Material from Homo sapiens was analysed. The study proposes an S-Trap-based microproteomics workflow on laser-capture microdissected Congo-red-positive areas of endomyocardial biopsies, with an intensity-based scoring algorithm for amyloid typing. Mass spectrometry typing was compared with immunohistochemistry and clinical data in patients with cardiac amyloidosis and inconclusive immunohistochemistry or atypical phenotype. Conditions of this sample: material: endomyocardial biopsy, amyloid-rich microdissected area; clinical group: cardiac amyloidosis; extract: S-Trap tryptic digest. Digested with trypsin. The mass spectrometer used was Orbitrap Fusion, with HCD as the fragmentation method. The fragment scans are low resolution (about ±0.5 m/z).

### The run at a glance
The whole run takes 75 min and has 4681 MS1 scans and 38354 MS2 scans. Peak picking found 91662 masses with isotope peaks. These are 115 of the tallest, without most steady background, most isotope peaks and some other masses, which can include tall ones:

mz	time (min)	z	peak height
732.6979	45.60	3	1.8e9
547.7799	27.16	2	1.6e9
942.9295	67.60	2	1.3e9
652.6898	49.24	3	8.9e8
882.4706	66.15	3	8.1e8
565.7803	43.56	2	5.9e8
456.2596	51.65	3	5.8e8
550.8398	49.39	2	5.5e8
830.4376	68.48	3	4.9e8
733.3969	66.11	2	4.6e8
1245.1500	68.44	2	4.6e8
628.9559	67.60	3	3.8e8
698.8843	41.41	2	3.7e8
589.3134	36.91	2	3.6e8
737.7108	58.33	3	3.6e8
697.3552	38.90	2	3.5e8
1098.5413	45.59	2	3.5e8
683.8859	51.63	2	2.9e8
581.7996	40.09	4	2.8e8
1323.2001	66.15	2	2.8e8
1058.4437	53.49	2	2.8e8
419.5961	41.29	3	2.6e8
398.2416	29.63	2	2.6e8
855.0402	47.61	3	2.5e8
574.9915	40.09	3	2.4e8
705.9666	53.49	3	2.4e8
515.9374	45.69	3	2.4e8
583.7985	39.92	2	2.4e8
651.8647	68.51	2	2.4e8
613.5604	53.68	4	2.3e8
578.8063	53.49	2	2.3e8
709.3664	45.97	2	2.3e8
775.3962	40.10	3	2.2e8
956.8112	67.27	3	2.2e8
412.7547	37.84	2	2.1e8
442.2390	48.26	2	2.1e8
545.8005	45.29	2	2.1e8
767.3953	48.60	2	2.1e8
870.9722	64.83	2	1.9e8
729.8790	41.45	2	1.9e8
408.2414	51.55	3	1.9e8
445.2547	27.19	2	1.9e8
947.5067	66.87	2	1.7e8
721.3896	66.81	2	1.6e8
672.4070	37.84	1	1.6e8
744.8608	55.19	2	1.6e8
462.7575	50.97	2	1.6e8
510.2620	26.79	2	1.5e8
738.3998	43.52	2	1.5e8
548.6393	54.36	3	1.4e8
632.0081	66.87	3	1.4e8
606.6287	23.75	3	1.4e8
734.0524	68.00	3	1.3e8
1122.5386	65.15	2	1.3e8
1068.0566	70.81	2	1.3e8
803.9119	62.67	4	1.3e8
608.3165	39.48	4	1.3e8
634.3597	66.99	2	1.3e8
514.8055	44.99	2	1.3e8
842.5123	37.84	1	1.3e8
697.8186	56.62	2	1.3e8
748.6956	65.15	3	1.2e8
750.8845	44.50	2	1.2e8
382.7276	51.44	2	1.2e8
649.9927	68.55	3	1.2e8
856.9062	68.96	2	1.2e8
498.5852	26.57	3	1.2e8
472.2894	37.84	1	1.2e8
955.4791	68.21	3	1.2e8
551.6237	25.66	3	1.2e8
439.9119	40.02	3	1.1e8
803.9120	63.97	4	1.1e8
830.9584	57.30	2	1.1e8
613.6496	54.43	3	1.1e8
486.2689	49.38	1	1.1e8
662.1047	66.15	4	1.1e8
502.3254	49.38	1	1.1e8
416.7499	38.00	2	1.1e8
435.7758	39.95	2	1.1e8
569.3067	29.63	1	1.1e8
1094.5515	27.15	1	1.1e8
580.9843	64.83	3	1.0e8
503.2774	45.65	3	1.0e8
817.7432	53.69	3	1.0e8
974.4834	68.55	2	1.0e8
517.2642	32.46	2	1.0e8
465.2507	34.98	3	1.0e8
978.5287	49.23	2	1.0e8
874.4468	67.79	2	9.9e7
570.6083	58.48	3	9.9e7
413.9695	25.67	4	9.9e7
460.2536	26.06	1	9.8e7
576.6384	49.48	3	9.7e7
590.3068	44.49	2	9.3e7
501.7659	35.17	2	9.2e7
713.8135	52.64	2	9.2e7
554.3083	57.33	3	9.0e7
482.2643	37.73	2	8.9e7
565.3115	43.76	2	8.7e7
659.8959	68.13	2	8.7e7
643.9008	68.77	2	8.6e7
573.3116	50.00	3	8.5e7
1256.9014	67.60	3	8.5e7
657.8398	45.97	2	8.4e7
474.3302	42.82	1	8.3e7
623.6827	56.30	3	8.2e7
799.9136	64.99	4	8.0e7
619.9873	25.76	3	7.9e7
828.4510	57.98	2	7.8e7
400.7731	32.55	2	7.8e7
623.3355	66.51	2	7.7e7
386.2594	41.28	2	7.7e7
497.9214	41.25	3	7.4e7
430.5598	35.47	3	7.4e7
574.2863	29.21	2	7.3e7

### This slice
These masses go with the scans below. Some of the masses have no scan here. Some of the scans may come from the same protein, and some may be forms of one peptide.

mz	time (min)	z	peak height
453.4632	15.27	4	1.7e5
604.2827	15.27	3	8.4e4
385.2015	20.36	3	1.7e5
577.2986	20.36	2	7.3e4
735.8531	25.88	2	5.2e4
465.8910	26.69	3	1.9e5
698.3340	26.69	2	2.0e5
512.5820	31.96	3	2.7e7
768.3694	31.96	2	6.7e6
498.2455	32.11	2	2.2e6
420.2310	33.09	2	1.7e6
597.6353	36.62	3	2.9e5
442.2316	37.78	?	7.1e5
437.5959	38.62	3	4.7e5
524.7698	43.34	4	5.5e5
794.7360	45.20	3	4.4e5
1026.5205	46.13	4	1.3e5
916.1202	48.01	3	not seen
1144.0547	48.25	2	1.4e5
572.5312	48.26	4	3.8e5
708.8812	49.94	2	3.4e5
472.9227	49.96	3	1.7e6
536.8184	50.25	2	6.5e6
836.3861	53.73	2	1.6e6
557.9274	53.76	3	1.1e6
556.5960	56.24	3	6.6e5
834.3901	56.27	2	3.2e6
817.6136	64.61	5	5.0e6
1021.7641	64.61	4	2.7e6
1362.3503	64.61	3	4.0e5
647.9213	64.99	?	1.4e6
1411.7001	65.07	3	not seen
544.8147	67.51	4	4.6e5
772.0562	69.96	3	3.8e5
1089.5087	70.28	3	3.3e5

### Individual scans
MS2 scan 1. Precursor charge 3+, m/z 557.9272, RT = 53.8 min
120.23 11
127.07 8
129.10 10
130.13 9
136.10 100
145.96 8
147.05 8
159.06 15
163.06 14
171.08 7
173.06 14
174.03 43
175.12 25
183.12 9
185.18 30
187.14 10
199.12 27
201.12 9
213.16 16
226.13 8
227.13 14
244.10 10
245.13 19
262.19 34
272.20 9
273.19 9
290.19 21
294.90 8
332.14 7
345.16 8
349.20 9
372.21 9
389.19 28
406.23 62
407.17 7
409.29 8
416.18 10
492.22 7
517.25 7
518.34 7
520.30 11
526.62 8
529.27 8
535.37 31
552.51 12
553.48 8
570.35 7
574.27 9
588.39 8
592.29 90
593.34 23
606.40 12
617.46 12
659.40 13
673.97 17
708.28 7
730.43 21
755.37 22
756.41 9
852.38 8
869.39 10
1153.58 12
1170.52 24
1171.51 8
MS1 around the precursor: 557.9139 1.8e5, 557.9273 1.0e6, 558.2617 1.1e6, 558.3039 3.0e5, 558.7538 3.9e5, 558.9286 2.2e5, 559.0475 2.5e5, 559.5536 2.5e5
Sequences that fit:
1. W[Trp->Kynurenin]VVIGDENYGEGSSR, probability 0.90
Source protein: Aconitate hydratase, mitochondrial (ACO2, Q99798)
Ion assignments: 136.10 [imm(Y)]; 163.06 [a1]; 245.13 [y2-NH3]; 262.19 [y2]; 272.20 [b2-H2O]; 290.19 [b2]; 332.14 [y3-NH3]; 349.20 [y3]; 389.19 [b3 or y4-NH3]; 406.23 [y4]; 407.17 [y4 13C]; 517.25 [y5-H2O]; 518.34 [y5-NH3]; 535.37 [y5]; 574.27 [y6-H2O]; 592.29 [y6]; 593.34 [y6 13C]; 755.37 [y7]; 756.41 [y7 13C]; 852.38 [y8-NH3]; 869.39 [y8]; 1170.52 [y11]; 1171.51 [y11 13C]

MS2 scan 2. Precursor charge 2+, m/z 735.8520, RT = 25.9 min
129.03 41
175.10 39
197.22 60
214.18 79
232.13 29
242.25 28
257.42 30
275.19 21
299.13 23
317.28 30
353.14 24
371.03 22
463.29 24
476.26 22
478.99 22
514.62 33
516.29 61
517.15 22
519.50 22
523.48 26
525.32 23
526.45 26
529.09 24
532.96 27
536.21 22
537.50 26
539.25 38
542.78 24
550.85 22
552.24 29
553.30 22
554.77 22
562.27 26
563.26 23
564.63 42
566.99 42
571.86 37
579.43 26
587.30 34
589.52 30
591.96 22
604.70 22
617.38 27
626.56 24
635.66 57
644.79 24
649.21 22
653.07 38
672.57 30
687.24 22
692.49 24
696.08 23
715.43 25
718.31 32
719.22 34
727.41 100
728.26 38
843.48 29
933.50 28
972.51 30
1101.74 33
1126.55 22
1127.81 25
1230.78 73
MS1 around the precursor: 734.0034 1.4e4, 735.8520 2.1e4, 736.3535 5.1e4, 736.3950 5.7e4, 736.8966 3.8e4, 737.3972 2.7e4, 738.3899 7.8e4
Sequences that fit:
1. SSGIEN[Deamidated]GAFQGM[Oxidation]KK, probability 0.65
Source protein: Decorin (DCN, P07585), if the peptide is right
Ion assignments: 129.03 [y1-H2O]; 175.10 [b2]; 214.18 [b3-H2O]; 232.13 [b3]; 275.19 [y2]; 692.49 [y13(2+)]; 1126.55 [y10]

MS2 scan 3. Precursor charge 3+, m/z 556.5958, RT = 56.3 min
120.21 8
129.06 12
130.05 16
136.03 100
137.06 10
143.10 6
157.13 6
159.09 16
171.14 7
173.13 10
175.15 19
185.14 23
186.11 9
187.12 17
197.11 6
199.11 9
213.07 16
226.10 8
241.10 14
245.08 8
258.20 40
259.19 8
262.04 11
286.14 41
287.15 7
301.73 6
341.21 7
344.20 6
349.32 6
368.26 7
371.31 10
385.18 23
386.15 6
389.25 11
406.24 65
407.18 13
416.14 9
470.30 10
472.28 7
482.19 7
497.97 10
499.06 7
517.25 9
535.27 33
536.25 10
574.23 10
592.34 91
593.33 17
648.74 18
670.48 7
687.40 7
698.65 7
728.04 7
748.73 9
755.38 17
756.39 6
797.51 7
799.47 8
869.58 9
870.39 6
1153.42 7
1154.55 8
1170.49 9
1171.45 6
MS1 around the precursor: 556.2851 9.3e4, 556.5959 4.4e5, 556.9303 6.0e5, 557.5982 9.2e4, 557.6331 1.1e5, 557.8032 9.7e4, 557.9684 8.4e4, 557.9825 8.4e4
Against scan 1, this peptide measures about 3.99 Da lighter. The peaks in common include scan 1's y2, y3, y4, y5, y6, y7 and y11. Moved by the same mass: scan 1's b2 to 286.14.
Sequences that fit:
1. WVVIGDENYGEGSSR, probability 0.99
Source protein: Aconitate hydratase, mitochondrial (ACO2, Q99798)
Ion assignments: 136.03 [imm(Y)]; 157.13 [y1-H2O]; 159.09 [imm(W)]; 175.15 [y1]; 245.08 [y2-NH3]; 258.20 [a2]; 262.04 [y2]; 286.14 [b2]; 349.32 [y3]; 385.18 [b3]; 386.15 [b3 13C]; 389.25 [y4-NH3]; 406.24 [y4]; 407.18 [y4 13C]; 470.30 [a4]; 517.25 [y5-H2O]; 535.27 [y5]; 536.25 [y5 13C]; 574.23 [y6-H2O]; 592.34 [y6]; 593.33 [y6 13C]; 670.48 [b6]; 755.38 [y7]; 756.39 [y7 13C]; 799.47 [b7]; 1153.42 [y11-NH3]; 1170.49 [y11]; 1171.45 [y11 13C]

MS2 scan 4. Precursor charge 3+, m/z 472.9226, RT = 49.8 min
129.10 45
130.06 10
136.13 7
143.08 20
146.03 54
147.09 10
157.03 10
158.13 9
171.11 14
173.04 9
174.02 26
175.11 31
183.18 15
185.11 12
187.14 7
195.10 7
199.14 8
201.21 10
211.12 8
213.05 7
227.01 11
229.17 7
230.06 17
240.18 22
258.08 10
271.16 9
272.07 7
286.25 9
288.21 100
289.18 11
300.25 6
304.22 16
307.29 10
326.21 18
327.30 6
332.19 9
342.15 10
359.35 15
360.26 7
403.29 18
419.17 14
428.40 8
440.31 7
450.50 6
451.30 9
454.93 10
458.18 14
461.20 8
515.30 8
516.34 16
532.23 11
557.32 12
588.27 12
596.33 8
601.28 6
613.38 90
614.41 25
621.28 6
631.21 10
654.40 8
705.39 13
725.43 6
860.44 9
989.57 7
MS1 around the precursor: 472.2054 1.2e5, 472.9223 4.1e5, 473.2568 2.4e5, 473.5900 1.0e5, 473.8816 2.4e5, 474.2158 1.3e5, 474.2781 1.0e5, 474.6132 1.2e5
Sequences that fit:
1. VAEKEGW[Trp->Kynurenin]PLDIR, probability 0.90
Source protein: Aconitate hydratase, mitochondrial (ACO2, Q99798)
Ion assignments: 143.08 [a2]; 171.11 [b2]; 175.11 [y1]; 271.16 [y2-NH3]; 288.21 [y2]; 300.25 [b3]; 307.29 [y5(2+)]; 403.29 [y3]; 428.40 [b4]; 451.30 [b8(2+)]; 516.34 [y4]; 557.32 [b5]; 613.38 [y5]; 860.44 [y7]; 989.57 [y8]

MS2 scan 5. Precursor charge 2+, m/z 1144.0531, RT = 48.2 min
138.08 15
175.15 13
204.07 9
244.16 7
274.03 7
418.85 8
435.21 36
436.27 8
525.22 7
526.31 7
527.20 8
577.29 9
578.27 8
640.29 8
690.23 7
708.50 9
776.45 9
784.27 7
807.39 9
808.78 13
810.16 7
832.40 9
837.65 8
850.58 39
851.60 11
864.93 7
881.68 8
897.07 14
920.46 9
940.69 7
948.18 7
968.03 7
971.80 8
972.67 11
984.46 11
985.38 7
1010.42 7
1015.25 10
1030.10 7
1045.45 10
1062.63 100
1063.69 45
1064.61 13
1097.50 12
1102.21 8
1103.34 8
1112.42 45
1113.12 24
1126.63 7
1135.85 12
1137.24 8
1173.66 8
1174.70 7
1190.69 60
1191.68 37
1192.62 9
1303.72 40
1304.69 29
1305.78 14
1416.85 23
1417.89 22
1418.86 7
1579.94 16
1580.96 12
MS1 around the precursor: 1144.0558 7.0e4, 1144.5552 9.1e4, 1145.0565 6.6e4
Sequences that fit:
1. GGETSEM[Oxidation]YLIQPDSSVK[Methyl]PYR, probability 0.90
Source protein: Fibrinogen beta chain (FGB, P02675)
Ion assignments: 175.15 [y1]; 244.16 [b3]; 435.21 [y3]; 436.27 [y3 13C]; 577.29 [y4]; 690.23 [b7-H2O]; 708.50 [b7]; 850.58 [y7]; 851.60 [y7 13C]; 984.46 [b9]; 985.38 [b9 13C]; 1062.63 [y9]; 1063.69 [y9 13C]; 1097.50 [b10]; 1173.66 [y10-NH3]; 1174.70 [y10-NH3 13C]; 1190.69 [y10]; 1191.68 [y10 13C]; 1303.72 [y11]; 1304.69 [y11 13C]; 1416.85 [y12]; 1417.89 [y12 13C]; 1579.94 [y13]; 1580.96 [y13 13C]

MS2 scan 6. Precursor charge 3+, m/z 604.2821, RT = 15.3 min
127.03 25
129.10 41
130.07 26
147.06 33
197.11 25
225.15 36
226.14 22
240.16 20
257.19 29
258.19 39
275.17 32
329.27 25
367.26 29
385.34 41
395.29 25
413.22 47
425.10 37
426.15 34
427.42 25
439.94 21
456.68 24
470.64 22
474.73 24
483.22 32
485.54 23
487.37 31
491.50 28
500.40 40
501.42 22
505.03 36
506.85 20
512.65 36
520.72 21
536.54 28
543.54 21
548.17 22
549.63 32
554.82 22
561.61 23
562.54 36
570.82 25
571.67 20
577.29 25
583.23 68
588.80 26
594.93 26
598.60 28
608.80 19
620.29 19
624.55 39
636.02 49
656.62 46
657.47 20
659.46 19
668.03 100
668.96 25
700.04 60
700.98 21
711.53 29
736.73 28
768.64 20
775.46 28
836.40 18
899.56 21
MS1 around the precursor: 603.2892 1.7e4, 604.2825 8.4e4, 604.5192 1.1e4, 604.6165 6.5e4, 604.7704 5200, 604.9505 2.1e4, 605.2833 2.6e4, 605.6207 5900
Sequences that fit:
1. TSSHPEM[Oxidation]LHGM[Oxidation]APQQK, probability 0.90
Source protein: Muscular LMNA-interacting protein (MLIP, Q5VWP3)
Ion assignments: 129.10 [y1-H2O]; 147.06 [y1]; 257.19 [y2-H2O]; 275.17 [y2]; 413.22 [b4]; 456.68 [y8(2+)]; 500.40 [y4]; 570.82 [y15(3+)]; 598.60 [precursor-H2O(3+)]; 656.62 [b12(2+)]; 700.04 [y12(2+)]; 775.46 [y7]; 899.56 [b8]

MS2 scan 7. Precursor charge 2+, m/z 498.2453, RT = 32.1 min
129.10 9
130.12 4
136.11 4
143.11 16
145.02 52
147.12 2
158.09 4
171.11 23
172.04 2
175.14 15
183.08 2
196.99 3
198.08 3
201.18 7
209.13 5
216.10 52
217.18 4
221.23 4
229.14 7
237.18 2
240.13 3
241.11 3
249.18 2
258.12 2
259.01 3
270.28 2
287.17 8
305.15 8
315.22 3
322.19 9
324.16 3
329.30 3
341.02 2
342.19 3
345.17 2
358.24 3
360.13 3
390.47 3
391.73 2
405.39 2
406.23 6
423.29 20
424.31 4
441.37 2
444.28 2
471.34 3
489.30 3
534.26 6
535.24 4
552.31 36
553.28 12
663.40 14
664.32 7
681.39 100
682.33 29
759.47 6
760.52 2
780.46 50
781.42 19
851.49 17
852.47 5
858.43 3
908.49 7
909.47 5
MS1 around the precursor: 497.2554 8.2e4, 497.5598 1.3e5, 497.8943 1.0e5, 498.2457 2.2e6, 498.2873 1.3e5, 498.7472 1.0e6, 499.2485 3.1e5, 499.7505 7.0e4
Sequences that fit:
1. SGAVEETFR, probability 0.99
Source protein: Hydroxysteroid dehydrogenase-like protein 2 (HSDL2, Q6YN16)
Ion assignments: 145.02 [b2]; 158.09 [y1-NH3]; 175.14 [y1]; 198.08 [b3-H2O]; 216.10 [b3]; 305.15 [y2-NH3]; 315.22 [b4]; 322.19 [y2]; 406.23 [y3-NH3]; 423.29 [y3]; 424.31 [y3 13C]; 444.28 [b5]; 534.26 [y4-H2O]; 552.31 [y4]; 553.28 [y4 13C]; 663.40 [y5-H2O]; 681.39 [y5]; 682.33 [y5 13C]; 780.46 [y6]; 781.42 [y6 13C]; 851.49 [y7]; 852.47 [y7 13C]; 908.49 [y8]; 909.47 [y8 13C]

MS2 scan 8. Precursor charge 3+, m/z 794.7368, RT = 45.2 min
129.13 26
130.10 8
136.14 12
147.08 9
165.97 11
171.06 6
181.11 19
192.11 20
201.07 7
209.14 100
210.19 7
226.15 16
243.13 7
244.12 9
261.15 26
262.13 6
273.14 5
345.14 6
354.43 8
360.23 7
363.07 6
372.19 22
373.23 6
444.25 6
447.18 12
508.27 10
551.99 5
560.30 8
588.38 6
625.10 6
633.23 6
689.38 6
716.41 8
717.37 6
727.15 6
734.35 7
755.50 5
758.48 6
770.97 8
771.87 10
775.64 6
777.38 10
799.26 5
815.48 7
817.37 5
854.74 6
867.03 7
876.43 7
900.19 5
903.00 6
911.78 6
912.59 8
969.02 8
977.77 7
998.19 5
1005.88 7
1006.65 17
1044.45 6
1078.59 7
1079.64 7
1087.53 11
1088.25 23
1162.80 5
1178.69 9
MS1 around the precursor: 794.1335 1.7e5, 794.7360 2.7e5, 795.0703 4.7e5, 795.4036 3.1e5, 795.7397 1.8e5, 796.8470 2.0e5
Sequences that fit:
1. AHYGGFTVQNEANK[Methyl]YQISVNK, probability 0.80
Source protein: Fibrinogen beta chain (FGB, P02675), if the peptide is right
Ion assignments: 129.13 [y1-H2O]; 136.14 [imm(Y)]; 147.08 [y1]; 181.11 [a2]; 192.11 [b2-NH3]; 209.14 [b2]; 243.13 [y2-H2O]; 261.15 [y2]; 360.23 [y3]; 372.19 [b3]; 373.23 [b3 13C]; 447.18 [y4]; 560.30 [y5]; 633.23 [b6]; 734.35 [b7]; 775.64 [y13(2+)]; 1087.53 [y19(2+)]; 1178.69 [y10]

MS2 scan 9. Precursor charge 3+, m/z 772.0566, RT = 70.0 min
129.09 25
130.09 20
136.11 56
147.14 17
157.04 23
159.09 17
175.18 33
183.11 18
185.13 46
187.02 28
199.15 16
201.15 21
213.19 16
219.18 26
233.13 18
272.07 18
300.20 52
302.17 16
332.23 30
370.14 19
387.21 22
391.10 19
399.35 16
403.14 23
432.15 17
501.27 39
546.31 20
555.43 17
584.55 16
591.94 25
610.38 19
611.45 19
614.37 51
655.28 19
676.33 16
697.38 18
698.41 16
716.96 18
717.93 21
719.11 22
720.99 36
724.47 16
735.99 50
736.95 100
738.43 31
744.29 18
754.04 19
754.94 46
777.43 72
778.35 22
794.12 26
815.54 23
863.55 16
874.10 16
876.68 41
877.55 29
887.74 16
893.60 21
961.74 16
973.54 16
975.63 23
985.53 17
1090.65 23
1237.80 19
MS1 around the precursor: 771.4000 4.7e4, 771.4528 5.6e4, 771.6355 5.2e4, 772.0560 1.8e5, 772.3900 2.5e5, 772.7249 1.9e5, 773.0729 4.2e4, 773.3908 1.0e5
Sequences that fit:
1. GELFVPSPSYFDVVYLNPDR, probability 0.99
Source protein: Platelet-derived growth factor receptor-like protein (PDGFRL, Q15198)
Ion assignments: 136.11 [imm(Y)]; 159.09 [a2]; 175.18 [y1]; 187.02 [b2]; 300.20 [b3]; 387.21 [y3]; 501.27 [y4]; 546.31 [b5]; 610.38 [y10-H2O(2+)]; 614.37 [y5]; 744.29 [y12(2+)]; 777.43 [y6]; 778.35 [y6 13C]; 876.68 [y7]; 877.55 [y7 13C]; 975.63 [y8]; 1090.65 [y9]; 1237.80 [y10]

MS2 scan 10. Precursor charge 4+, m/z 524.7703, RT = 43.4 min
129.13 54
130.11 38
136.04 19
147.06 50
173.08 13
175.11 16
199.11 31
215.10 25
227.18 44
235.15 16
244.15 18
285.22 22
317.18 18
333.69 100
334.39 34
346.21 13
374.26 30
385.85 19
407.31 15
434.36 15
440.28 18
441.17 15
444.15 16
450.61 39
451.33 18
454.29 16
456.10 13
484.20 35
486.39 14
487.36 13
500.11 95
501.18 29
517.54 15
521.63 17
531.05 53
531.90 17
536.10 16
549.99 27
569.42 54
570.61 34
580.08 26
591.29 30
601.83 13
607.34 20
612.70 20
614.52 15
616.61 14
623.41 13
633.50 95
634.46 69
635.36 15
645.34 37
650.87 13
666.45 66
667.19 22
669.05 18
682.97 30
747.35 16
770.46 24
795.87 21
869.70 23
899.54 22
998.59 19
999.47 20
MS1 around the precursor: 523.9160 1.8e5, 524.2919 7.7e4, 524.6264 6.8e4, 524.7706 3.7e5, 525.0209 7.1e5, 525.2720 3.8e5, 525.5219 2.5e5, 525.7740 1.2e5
Sequences that fit:
1. VPEARPN[Deamidated]SM[Oxidation]VVEHPEFLK, probability 0.75
2. VPEAR[Deamidated]PNSM[Oxidation]VVEHPEFLK, probability 0.10
Source protein: Gelsolin (GSN, P06396)
Ion assignments (first sequence): 129.13 [y1-H2O]; 147.06 [y1]; 385.85 [y6(2+)]; 407.31 [y3]; 500.11 [b9(2+) or y8(2+)]; 549.99 [b10(2+)]; 591.29 [y15(3+)]; 633.50 [y5]; 650.87 [b17(3+)]; 666.45 [y11(2+)]; 747.35 [b7-H2O]; 770.46 [y6]; 899.54 [y7]; 998.59 [y8]; 999.47 [b9]

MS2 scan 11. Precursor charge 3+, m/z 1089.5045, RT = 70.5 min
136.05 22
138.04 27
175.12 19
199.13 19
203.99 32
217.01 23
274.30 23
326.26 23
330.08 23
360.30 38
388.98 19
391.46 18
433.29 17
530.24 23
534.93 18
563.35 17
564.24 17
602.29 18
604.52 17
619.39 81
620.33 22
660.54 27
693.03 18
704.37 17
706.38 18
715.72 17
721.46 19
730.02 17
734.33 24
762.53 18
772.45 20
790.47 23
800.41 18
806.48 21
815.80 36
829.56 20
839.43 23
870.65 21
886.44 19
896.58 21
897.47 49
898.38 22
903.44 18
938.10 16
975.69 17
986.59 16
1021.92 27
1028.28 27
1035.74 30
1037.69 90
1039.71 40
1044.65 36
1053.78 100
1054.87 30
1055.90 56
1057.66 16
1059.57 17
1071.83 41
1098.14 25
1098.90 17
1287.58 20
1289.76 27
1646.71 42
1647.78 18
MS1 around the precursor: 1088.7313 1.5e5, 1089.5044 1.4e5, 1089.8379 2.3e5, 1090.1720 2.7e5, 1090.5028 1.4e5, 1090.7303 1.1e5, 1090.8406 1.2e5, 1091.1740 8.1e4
Sequences that fit:
1. TAGYGINILGM[Oxidation]DPLSTPFDNEFYN[Deamidated]GLC[Carbamidomethyl]NR, probability 0.80
2. TAGYGINILGM[Oxidation]DPLSTPFDNEFYNGLC[Carbamidomethyl]N[Deamidated]R, probability 0.05
Source protein: Complement component C9 (C9, P02748)
Ion assignments (first sequence): 136.05 [imm(Y)]; 175.12 [y1]; 563.35 [b6]; 602.29 [y5-NH3]; 619.39 [y5]; 620.33 [y5 13C]; 660.54 [b13(2+) or b7-NH3]; 734.33 [y6]; 762.53 [a8]; 772.45 [b8-H2O]; 790.47 [b8]; 886.44 [b9-NH3]; 897.47 [y7]; 898.38 [y7 13C]; 903.44 [b9]; 1044.65 [y8]; 1071.83 [y18-H2O(2+)]; 1287.58 [y10]; 1646.71 [y13]; 1647.78 [y13 13C]

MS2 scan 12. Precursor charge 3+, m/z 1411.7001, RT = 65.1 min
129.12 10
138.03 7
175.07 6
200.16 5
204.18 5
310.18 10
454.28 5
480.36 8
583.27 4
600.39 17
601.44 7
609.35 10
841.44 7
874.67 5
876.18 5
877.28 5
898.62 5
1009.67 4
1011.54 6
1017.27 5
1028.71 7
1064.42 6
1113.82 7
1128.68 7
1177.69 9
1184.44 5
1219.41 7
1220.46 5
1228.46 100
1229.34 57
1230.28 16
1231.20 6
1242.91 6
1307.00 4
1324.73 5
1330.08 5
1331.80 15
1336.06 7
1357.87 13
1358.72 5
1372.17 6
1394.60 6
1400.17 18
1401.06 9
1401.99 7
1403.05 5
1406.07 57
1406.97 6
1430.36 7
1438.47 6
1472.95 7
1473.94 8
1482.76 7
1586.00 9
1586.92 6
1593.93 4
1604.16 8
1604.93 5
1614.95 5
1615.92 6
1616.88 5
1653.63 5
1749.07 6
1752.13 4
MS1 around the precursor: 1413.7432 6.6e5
Sequences that fit:
1. QVKDNENVVNEYSSELEKHQ[Deamidated]LYIDETVNSNIPTNLR, probability 0.55
2. QVKDNENVVNEYSSELEKHQLYIDETVNSN[Deamidated]IPTNLR, probability 0.10
3. QVKDNENVVNEYSSELEKHQLYIDETVN[Deamidated]SNIPTNLR, probability 0.05
Source protein: Fibrinogen beta chain (FGB, P02675), if the peptide is right
Ion assignments (first sequence): 175.07 [y1]; 200.16 [a2]; 454.28 [b4-NH3]; 600.39 [y5]; 601.44 [y5 13C]; 1009.67 [b9-NH3]; 1028.71 [y9]; 1128.68 [y19(2+)]; 1177.69 [b20-H2O(2+)]; 1228.46 [y11]; 1229.34 [y11 13C]; 1324.73 [b22(2+)]; 1357.87 [y12]; 1358.72 [y12 13C]; 1406.07 [precursor-H2O(3+)]; 1472.95 [y13]; 1473.94 [y25-H2O(2+)]; 1482.76 [y25(2+)]; 1586.00 [y14]; 1586.92 [y14 13C]; 1749.07 [y15]

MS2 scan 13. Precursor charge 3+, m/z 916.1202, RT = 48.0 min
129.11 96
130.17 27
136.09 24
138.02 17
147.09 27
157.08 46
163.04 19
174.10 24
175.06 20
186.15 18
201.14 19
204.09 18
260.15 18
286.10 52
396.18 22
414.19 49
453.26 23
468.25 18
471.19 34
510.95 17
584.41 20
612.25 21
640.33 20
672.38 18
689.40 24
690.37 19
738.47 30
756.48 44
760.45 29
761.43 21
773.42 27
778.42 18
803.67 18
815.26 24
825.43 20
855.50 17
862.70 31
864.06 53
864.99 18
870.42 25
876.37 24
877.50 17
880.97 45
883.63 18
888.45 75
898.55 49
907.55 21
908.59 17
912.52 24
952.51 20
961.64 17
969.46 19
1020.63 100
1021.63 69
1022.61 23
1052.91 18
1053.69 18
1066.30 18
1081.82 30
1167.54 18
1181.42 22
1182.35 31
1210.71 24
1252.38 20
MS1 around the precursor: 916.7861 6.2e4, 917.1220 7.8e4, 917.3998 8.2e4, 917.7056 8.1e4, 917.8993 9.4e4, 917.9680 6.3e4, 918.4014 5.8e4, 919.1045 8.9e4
Sequences that fit:
1. GVEVTVGHEQEEGGKW[Trp->Kynurenin]PYAGTAEAIK, probability 0.85
Source protein: Glutamine amidotransferase-like class 1 domain-containing protein 3, mitochondrial (GATD3, P0DPI2)
Ion assignments: 129.11 [a2 or y1-H2O]; 136.09 [imm(Y)]; 147.09 [y1]; 157.08 [b2]; 260.15 [y2]; 286.10 [b3]; 468.25 [b5-H2O]; 510.95 [y10(2+)]; 672.38 [y7-NH3]; 689.40 [y7]; 760.45 [y8]; 864.06 [b16(2+)]; 912.52 [b17(2+)]; 1020.63 [y10]; 1021.63 [y10 13C]; 1052.91 [y19(2+)]; 1081.82 [y20(2+)]; 1210.71 [y11]

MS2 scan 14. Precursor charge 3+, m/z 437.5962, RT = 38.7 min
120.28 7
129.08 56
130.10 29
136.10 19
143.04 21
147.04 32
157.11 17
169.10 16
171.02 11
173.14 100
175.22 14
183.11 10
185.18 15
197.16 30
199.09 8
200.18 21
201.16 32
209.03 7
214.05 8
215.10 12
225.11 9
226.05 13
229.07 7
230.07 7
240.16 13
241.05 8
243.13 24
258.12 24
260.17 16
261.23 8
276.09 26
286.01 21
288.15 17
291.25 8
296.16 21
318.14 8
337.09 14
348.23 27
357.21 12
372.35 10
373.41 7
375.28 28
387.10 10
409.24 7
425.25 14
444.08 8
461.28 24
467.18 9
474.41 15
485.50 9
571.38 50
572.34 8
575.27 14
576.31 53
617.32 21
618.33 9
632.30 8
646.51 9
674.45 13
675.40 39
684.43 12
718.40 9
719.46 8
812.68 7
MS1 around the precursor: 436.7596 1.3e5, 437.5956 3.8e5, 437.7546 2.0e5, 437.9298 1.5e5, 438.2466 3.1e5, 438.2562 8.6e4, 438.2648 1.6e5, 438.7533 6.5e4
Sequences that fit:
1. AALENKLPVVEK, probability 0.99
Source protein: Ankyrin repeat domain-containing protein 1 (ANKRD1, Q15327)
Ion assignments: 129.08 [y1-H2O]; 143.04 [b2]; 147.04 [y1]; 258.12 [y2-H2O]; 276.09 [y2]; 357.21 [y3-H2O or a4]; 375.28 [y3]; 571.38 [y5]; 572.34 [y5 13C]; 684.43 [y6]; 812.68 [y7]

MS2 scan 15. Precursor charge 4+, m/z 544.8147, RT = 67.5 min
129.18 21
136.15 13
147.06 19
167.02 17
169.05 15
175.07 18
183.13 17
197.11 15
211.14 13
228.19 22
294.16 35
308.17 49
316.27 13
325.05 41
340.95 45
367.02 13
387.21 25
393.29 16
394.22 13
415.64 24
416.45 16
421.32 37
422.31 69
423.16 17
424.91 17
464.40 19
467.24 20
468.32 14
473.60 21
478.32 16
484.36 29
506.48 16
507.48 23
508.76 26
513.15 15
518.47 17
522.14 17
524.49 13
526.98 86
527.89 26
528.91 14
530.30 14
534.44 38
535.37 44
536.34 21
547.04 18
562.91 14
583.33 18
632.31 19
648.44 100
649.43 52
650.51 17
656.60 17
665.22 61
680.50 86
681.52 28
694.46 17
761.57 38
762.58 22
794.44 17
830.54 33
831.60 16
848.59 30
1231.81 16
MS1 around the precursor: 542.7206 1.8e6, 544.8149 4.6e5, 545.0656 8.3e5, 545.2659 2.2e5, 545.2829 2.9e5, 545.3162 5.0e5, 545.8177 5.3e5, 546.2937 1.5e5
Sequences that fit:
1. VAHILNISPPLNLNPVW[Trp->Kynurenin]FK, probability 0.90
Source protein: Hydroxysteroid dehydrogenase-like protein 2 (HSDL2, Q6YN16)
Ion assignments: 129.18 [y1-H2O]; 147.06 [y1]; 211.14 [b4(2+)]; 294.16 [y2]; 308.17 [b3]; 325.05 [b6(2+)]; 340.95 [y5(2+)]; 393.29 [a4]; 421.32 [b4]; 424.91 [b8(2+)]; 464.40 [b9-H2O(2+)]; 473.60 [b9(2+)]; 484.36 [y3]; 522.14 [b10(2+)]; 534.44 [b5]; 583.33 [y4]; 648.44 [b6]; 649.43 [b6 13C]; 665.22 [y11(2+)]; 680.50 [y5]; 681.52 [y5 13C]; 761.57 [b7]; 762.58 [b7 13C]; 794.44 [y6]; 830.54 [b8-H2O]; 848.59 [b8]; 1231.81 [y10]

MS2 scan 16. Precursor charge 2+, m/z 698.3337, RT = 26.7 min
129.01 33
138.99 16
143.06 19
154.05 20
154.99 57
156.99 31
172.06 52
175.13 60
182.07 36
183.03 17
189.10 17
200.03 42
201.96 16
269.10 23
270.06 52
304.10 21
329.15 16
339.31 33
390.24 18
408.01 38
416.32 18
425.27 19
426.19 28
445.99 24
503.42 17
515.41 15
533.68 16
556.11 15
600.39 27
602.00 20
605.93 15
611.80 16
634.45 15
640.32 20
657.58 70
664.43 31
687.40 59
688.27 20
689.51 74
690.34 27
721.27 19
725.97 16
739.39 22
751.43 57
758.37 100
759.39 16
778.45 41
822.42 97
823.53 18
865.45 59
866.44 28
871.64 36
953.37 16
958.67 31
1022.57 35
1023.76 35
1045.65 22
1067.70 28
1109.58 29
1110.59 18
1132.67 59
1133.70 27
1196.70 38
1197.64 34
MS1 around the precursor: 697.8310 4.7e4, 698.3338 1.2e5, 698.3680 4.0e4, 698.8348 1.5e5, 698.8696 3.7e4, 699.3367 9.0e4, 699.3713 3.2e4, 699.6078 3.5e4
Sequences that fit:
1. QASSSLASM[Oxidation]NVER, probability 0.99
Source protein: Muscular LMNA-interacting protein (MLIP, Q5VWP3)
Ion assignments: 172.06 [a2]; 175.13 [y1]; 182.07 [b2-H2O]; 200.03 [b2]; 269.10 [b3-H2O]; 304.10 [y2]; 634.45 [y12(2+)]; 664.43 [y5]; 689.51 [precursor-H2O(2+)]; 751.43 [y6]; 822.42 [y7]; 823.53 [y7 13C]; 1022.57 [y9]; 1109.58 [y10]; 1110.59 [y10 13C]; 1196.70 [y11]; 1197.64 [y11 13C]

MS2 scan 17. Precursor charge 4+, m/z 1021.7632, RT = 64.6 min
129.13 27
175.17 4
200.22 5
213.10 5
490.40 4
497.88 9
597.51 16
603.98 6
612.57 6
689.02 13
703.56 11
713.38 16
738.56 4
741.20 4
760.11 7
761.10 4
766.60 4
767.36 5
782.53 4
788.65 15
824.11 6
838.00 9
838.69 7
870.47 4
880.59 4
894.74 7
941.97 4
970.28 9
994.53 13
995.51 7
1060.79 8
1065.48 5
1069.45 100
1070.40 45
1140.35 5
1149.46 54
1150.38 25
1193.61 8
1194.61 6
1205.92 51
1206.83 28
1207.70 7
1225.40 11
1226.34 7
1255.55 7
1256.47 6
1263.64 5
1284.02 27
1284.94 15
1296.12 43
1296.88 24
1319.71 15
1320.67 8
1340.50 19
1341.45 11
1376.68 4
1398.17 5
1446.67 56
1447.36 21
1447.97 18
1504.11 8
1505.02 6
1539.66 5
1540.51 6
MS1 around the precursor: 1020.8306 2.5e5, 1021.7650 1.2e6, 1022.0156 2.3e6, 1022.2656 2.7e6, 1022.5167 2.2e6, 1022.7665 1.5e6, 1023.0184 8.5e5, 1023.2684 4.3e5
Sequences that fit:
1. KAPDAGGC[Carbamidomethyl]LHADPDLGVLC[Carbamidomethyl]PTGC[Carbamidomethyl]QLQEALLQQERPIR, probability 0.99
Source protein: Fibrinogen beta chain (FGB, P02675)
Ion assignments: 175.17 [y1]; 200.22 [b2]; 597.51 [b12(2+) or b7]; 612.57 [y10(2+)]; 703.56 [b14(2+)]; 713.38 [y18(3+)]; 741.20 [y12(2+)]; 760.11 [b15(2+)]; 766.60 [y19(3+)]; 788.65 [b16(2+) or b23(3+)]; 838.00 [b17(2+)]; 870.47 [b9]; 894.74 [b18(2+)]; 970.28 [y16(2+)]; 1069.45 [y18(2+)]; 1149.46 [y19(2+)]; 1193.61 [b12]; 1194.61 [b12 13C]; 1205.92 [y20(2+)]; 1255.55 [y21(2+)]; 1284.02 [y22(2+)]; 1296.12 [y35(3+)]; 1319.71 [y36(3+)]; 1340.50 [y23(2+)]; 1446.67 [y25(2+)]; 1504.11 [y26(2+)]; 1539.66 [y27(2+)]

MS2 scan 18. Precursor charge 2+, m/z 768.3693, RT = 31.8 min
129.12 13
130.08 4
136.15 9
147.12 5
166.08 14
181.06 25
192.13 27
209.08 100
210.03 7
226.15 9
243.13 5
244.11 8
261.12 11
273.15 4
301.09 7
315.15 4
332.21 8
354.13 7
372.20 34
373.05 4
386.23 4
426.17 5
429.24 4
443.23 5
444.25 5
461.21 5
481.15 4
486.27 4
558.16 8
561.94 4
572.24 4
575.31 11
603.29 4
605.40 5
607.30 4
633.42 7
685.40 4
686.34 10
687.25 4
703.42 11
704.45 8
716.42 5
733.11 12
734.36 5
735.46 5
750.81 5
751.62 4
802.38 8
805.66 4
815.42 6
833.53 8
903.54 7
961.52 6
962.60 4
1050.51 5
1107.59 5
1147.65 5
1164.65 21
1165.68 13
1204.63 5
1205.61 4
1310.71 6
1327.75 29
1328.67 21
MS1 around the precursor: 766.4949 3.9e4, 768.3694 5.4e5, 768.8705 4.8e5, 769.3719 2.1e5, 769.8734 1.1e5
Sequences that fit:
1. AHYGGFTVQNEANK, probability 0.99
Source protein: Fibrinogen beta chain (FGB, P02675)
Ion assignments: 129.12 [y1-H2O]; 136.15 [imm(Y)]; 147.12 [y1]; 181.06 [a2]; 192.13 [b2-NH3]; 209.08 [b2]; 243.13 [y2-H2O]; 244.11 [y2-NH3]; 261.12 [y2]; 315.15 [y3-NH3]; 332.21 [y3]; 354.13 [b3-H2O]; 372.20 [b3]; 373.05 [b3 13C]; 429.24 [b4]; 444.25 [y4-NH3]; 461.21 [y4]; 486.27 [b5]; 575.31 [y5]; 605.40 [a6]; 633.42 [b6]; 685.40 [y6-H2O]; 686.34 [y6-NH3]; 687.25 [y6-NH3 13C]; 703.42 [y6]; 716.42 [b7-H2O]; 733.11 [y13(2+)]; 734.36 [b7]; 802.38 [y7]; 815.42 [b8-H2O]; 833.53 [b8]; 903.54 [y8]; 961.52 [b9]; 962.60 [b9 13C]; 1050.51 [y9]; 1107.59 [y10]; 1147.65 [y11-NH3]; 1164.65 [y11]; 1165.68 [y11 13C]; 1204.63 [b11]; 1205.61 [b11 13C]; 1310.71 [y12-NH3]; 1327.75 [y12]; 1328.67 [y12 13C]

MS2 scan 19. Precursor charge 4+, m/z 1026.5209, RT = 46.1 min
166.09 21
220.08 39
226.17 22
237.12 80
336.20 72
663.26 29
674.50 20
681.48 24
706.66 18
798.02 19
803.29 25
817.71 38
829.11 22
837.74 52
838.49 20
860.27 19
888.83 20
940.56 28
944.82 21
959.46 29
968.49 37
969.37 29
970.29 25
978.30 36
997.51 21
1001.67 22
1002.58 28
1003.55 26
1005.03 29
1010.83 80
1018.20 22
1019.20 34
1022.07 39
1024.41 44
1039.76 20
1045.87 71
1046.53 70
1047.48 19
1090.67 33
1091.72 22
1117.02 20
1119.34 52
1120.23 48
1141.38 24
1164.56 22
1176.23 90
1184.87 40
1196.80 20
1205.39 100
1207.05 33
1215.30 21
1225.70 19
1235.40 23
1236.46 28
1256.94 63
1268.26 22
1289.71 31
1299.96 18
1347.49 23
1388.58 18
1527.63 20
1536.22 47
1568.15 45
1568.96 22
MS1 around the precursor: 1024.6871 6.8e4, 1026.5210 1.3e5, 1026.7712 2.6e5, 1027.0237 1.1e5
Sequences that fit:
1. VHVSEEGTEPEAM[Oxidation]LQVLGPKPALPAGTEDTAKEDAANRK picked at isotope +1, probability 0.80
Source protein: Gelsolin (GSN, P06396), if the peptide is right
Ion assignments: 237.12 [b2]; 336.20 [b3]; 663.26 [b6-H2O]; 674.50 [y6 or y12(2+)]; 681.48 [b6]; 706.66 [b13(2+)]; 803.29 [y7]; 837.74 [y16(2+)]; 968.49 [b9]; 969.37 [b9 13C]; 978.30 [y19(2+)]; 1001.67 [b19-H2O(2+)]; 1002.58 [y9]; 1010.83 [b19(2+)]; 1022.07 [precursor-H2O(4+)]; 1045.87 [y30(3+)]; 1090.67 [y21(2+)]; 1119.34 [y22(2+)]; 1141.38 [y33(3+)]; 1215.30 [b23(2+)]; 1347.49 [y12]; 1568.15 [y30(2+)]

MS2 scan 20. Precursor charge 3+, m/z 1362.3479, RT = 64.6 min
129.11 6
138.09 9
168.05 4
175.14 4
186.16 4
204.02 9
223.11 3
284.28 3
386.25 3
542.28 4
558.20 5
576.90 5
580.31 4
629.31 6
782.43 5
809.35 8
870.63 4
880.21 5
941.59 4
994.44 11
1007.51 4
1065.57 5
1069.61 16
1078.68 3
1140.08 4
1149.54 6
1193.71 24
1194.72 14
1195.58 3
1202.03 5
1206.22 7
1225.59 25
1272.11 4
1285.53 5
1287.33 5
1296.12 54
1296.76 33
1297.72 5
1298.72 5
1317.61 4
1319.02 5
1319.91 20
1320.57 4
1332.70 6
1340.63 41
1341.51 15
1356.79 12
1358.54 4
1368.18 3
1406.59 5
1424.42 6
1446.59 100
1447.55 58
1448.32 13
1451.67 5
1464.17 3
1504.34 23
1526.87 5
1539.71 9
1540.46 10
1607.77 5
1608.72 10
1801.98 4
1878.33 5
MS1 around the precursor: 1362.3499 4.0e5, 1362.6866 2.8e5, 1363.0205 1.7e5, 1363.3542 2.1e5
Sequences that fit:
1. KAPDAGGC[Carbamidomethyl]LHADPDLGVLC[Carbamidomethyl]PTGC[Carbamidomethyl]Q[Deamidated]LQEALLQQERPIR, probability 0.15
2. KAPDAGGC[Carbamidomethyl]LHADPDLGVLC[Carbamidomethyl]PTGC[Carbamidomethyl]QLQ[Deamidated]EALLQQERPIR, probability 0.15
3. KAPDAGGC[Carbamidomethyl]LHADPDLGVLC[Carbamidomethyl]PTGC[Carbamidomethyl]QLQEALLQQ[Deamidated]ERPIR, probability 0.15
4. KAPDAGGC[Carbamidomethyl]LHADPDLGVLC[Carbamidomethyl]PTGC[Carbamidomethyl]QLQEALLQ[Deamidated]QERPIR, probability 0.05
Source protein: Fibrinogen beta chain (FGB, P02675), if the peptide is right
Ion assignments (first sequence): 175.14 [y1]; 576.90 [y9(2+)]; 580.31 [b7-NH3]; 870.63 [b9]; 1007.51 [b10]; 1069.61 [y18(2+)]; 1078.68 [b11]; 1149.54 [y19(2+)]; 1193.71 [b12]; 1194.72 [b12 13C]; 1206.22 [y20(2+)]; 1225.59 [y33(3+)]; 1296.12 [y35(3+)]; 1319.91 [y36(3+)]; 1340.63 [y23(2+)]; 1446.59 [y25(2+)]; 1504.34 [y26(2+)]; 1539.71 [y27(2+)]; 1608.72 [y28(2+)]; 1801.98 [y32(2+)]

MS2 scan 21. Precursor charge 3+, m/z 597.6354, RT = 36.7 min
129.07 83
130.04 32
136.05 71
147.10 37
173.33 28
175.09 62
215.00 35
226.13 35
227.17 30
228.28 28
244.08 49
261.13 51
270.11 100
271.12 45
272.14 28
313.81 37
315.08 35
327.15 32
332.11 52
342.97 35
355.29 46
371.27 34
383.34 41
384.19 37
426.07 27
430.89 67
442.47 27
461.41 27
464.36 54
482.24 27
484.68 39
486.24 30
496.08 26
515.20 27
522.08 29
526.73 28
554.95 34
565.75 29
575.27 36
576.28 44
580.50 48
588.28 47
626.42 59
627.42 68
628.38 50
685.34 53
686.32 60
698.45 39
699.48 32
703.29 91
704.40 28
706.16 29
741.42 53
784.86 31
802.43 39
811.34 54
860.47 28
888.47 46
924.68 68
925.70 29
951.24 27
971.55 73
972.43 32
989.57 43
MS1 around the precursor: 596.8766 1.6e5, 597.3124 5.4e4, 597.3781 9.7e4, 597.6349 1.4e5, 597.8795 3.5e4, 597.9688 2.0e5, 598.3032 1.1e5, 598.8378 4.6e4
Against scan 18, this peptide measures about 255.16 Da heavier. The peaks in common include scan 18's y1, y2, y3, y4, y5, y6 and y7. Shifted by that mass: scan 18's b2 to 464.36 (b4 here), b3 to 627.42 (b5 here), b5 to 741.42 (b7 here), b6 to 888.47 (b8 here), b7 to 989.57 (b9 here).
Sequences that fit:
1. [Formyl]-VKAHYGGFTVQNEANK, probability 0.75
Source protein: Fibrinogen beta chain (FGB, P02675), if the peptide is right
Ion assignments: 136.05 [imm(Y)]; 147.10 [y1]; 261.13 [y2]; 327.15 [b3]; 332.11 [y3]; 342.97 [b6(2+)]; 371.27 [b7(2+)]; 461.41 [y4]; 464.36 [b4]; 486.24 [b9-H2O(2+)]; 575.27 [y5]; 627.42 [b5]; 703.29 [y6]; 704.40 [y6 13C]; 741.42 [b7]; 802.43 [y7]; 888.47 [b8]; 989.57 [b9]

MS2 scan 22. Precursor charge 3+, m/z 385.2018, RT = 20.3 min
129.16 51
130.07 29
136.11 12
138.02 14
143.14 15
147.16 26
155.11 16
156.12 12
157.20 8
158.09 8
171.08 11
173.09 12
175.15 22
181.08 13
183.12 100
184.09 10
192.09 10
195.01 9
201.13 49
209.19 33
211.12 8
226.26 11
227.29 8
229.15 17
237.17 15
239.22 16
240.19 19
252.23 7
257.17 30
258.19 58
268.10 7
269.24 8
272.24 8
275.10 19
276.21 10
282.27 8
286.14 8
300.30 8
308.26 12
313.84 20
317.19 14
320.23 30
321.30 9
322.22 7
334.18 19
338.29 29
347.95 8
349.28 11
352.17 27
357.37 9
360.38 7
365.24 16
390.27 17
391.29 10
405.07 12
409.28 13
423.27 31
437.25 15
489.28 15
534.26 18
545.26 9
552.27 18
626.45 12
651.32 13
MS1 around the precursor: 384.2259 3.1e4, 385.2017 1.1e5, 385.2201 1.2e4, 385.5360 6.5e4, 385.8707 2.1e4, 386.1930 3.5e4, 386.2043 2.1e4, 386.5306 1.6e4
Sequences that fit:
1. EVVEAHVDQK, probability 0.99
Source protein: Glutamine amidotransferase-like class 1 domain-containing protein 3, mitochondrial (GATD3, P0DPI2)
Ion assignments: 129.16 [y1-H2O]; 147.16 [y1]; 201.13 [a2]; 211.12 [b2-H2O]; 229.15 [b2]; 258.19 [y2-NH3]; 275.10 [y2]; 300.30 [a3]; 313.84 [y5(2+)]; 349.28 [y6(2+)]; 390.27 [y3]; 489.28 [y4]; 626.45 [y5]

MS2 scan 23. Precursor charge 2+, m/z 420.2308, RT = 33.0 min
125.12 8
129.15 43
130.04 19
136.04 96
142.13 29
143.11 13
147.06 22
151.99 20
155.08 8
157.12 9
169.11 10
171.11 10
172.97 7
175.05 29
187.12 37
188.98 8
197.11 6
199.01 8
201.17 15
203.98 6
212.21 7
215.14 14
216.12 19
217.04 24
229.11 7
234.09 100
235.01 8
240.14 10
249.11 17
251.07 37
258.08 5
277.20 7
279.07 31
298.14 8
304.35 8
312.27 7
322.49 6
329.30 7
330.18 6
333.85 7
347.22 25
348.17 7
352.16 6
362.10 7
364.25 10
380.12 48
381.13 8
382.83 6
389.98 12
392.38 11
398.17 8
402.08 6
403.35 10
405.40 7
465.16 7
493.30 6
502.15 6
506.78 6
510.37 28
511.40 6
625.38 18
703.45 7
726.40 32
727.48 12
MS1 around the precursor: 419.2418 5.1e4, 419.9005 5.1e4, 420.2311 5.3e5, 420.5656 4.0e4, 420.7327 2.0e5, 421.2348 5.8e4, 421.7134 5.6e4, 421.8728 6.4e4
Sequences that fit:
1. LTDYISK, probability 0.95
Source protein: PRA1 family protein 3 (ARL6IP5, O75915)
Ion assignments: 129.15 [y1-H2O]; 136.04 [imm(Y)]; 147.06 [y1]; 187.12 [a2]; 197.11 [b2-H2O]; 215.14 [b2]; 216.12 [y2-H2O]; 234.09 [y2]; 312.27 [b3-H2O]; 329.30 [y3-H2O]; 347.22 [y3]; 510.37 [y4]; 511.40 [y4 13C]; 625.38 [y5]; 726.40 [y6]; 727.48 [y6 13C]

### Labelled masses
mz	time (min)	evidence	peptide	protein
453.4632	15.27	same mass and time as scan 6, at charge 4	TSSHPEM[Oxidation]LHGM[Oxidation]APQQK	MLIP
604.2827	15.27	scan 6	TSSHPEM[Oxidation]LHGM[Oxidation]APQQK	MLIP
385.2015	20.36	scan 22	EVVEAHVDQK	GATD3
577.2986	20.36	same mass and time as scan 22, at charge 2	EVVEAHVDQK	GATD3
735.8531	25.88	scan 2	SSGIEN[Deamidated]GAFQGM[Oxidation]KK (uncertain)	DCN, if the peptide is right
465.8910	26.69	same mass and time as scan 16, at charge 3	QASSSLASM[Oxidation]NVER	MLIP
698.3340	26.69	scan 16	QASSSLASM[Oxidation]NVER	MLIP
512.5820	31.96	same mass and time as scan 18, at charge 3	AHYGGFTVQNEANK	FGB
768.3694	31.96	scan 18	AHYGGFTVQNEANK	FGB
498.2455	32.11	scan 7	SGAVEETFR	HSDL2
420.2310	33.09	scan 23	LTDYISK	ARL6IP5
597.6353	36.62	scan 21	[Formyl]-VKAHYGGFTVQNEANK (uncertain)	FGB, if the peptide is right
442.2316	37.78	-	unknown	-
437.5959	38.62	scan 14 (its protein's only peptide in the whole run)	AALENKLPVVEK	ANKRD1 (rests on one peptide)
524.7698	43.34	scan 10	VPEARPN[Deamidated]SM[Oxidation]VVEHPEFLK (site uncertain)	GSN
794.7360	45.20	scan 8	AHYGGFTVQNEANK[Methyl]YQISVNK (uncertain)	FGB, if the peptide is right
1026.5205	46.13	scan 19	VHVSEEGTEPEAM[Oxidation]LQVLGPKPALPAGTEDTAKEDAANRK picked at isotope +1 (uncertain)	GSN, if the peptide is right
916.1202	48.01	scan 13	GVEVTVGHEQEEGGKW[Trp->Kynurenin]PYAGTAEAIK	GATD3
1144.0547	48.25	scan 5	GGETSEM[Oxidation]YLIQPDSSVK[Methyl]PYR	FGB
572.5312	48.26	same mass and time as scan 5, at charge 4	GGETSEM[Oxidation]YLIQPDSSVK[Methyl]PYR	FGB
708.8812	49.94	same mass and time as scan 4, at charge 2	VAEKEGW[Trp->Kynurenin]PLDIR	ACO2
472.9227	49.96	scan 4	VAEKEGW[Trp->Kynurenin]PLDIR	ACO2
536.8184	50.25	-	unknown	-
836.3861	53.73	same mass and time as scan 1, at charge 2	W[Trp->Kynurenin]VVIGDENYGEGSSR	ACO2
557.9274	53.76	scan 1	W[Trp->Kynurenin]VVIGDENYGEGSSR	ACO2
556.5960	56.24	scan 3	WVVIGDENYGEGSSR	ACO2
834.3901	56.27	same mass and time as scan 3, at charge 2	WVVIGDENYGEGSSR	ACO2
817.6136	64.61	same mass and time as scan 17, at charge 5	KAPDAGGC[Carbamidomethyl]LHADPDLGVLC[Carbamidomethyl]PTGC[Carbamidomethyl]QLQEALLQQERPIR	FGB
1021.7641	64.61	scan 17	KAPDAGGC[Carbamidomethyl]LHADPDLGVLC[Carbamidomethyl]PTGC[Carbamidomethyl]QLQEALLQQERPIR	FGB
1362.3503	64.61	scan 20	KAPDAGGC[Carbamidomethyl]LHADPDLGVLC[Carbamidomethyl]PTGC[Carbamidomethyl]Q[Deamidated]LQEALLQQERPIR (only a guess)	FGB, if the peptide is right
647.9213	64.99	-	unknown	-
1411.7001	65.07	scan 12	QVKDNENVVNEYSSELEKHQ[Deamidated]LYIDETVNSNIPTNLR (uncertain)	FGB, if the peptide is right
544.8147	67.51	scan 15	VAHILNISPPLNLNPVW[Trp->Kynurenin]FK	HSDL2
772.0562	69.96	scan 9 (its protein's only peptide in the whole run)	GELFVPSPSYFDVVYLNPDR	PDGFRL (rests on one peptide)
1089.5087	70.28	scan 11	TAGYGINILGM[Oxidation]DPLSTPFDNEFYN[Deamidated]GLC[Carbamidomethyl]NR (site uncertain)	C9

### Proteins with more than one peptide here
- Scans 1, 3 and 4: 2 peptides of Aconitate hydratase, mitochondrial (ACO2, Q99798). These scans cover residues 367-378 and 657-671 of its 780 residues.
- Scans 5, 17 and 18: 3 peptides of Fibrinogen beta chain (FGB, P02675). These scans cover residues 88-124, 248-267 and 354-367 of its 491 residues. Scans 8, 12, 20 and 21 may belong here too.
- Scans 6 and 16: 2 peptides of Muscular LMNA-interacting protein (MLIP, Q5VWP3). These scans cover residues 197-212 and 513-525 of its 993 residues.
- Scans 7 and 15: 2 peptides of Hydroxysteroid dehydrogenase-like protein 2 (HSDL2, Q6YN16). These scans cover residues 145-163 and 307-315 of its 418 residues.
- Scans 13 and 22: 2 peptides of Glutamine amidotransferase-like class 1 domain-containing protein 3, mitochondrial (GATD3, P0DPI2). These scans cover residues 189-214 and 224-233 of its 268 residues.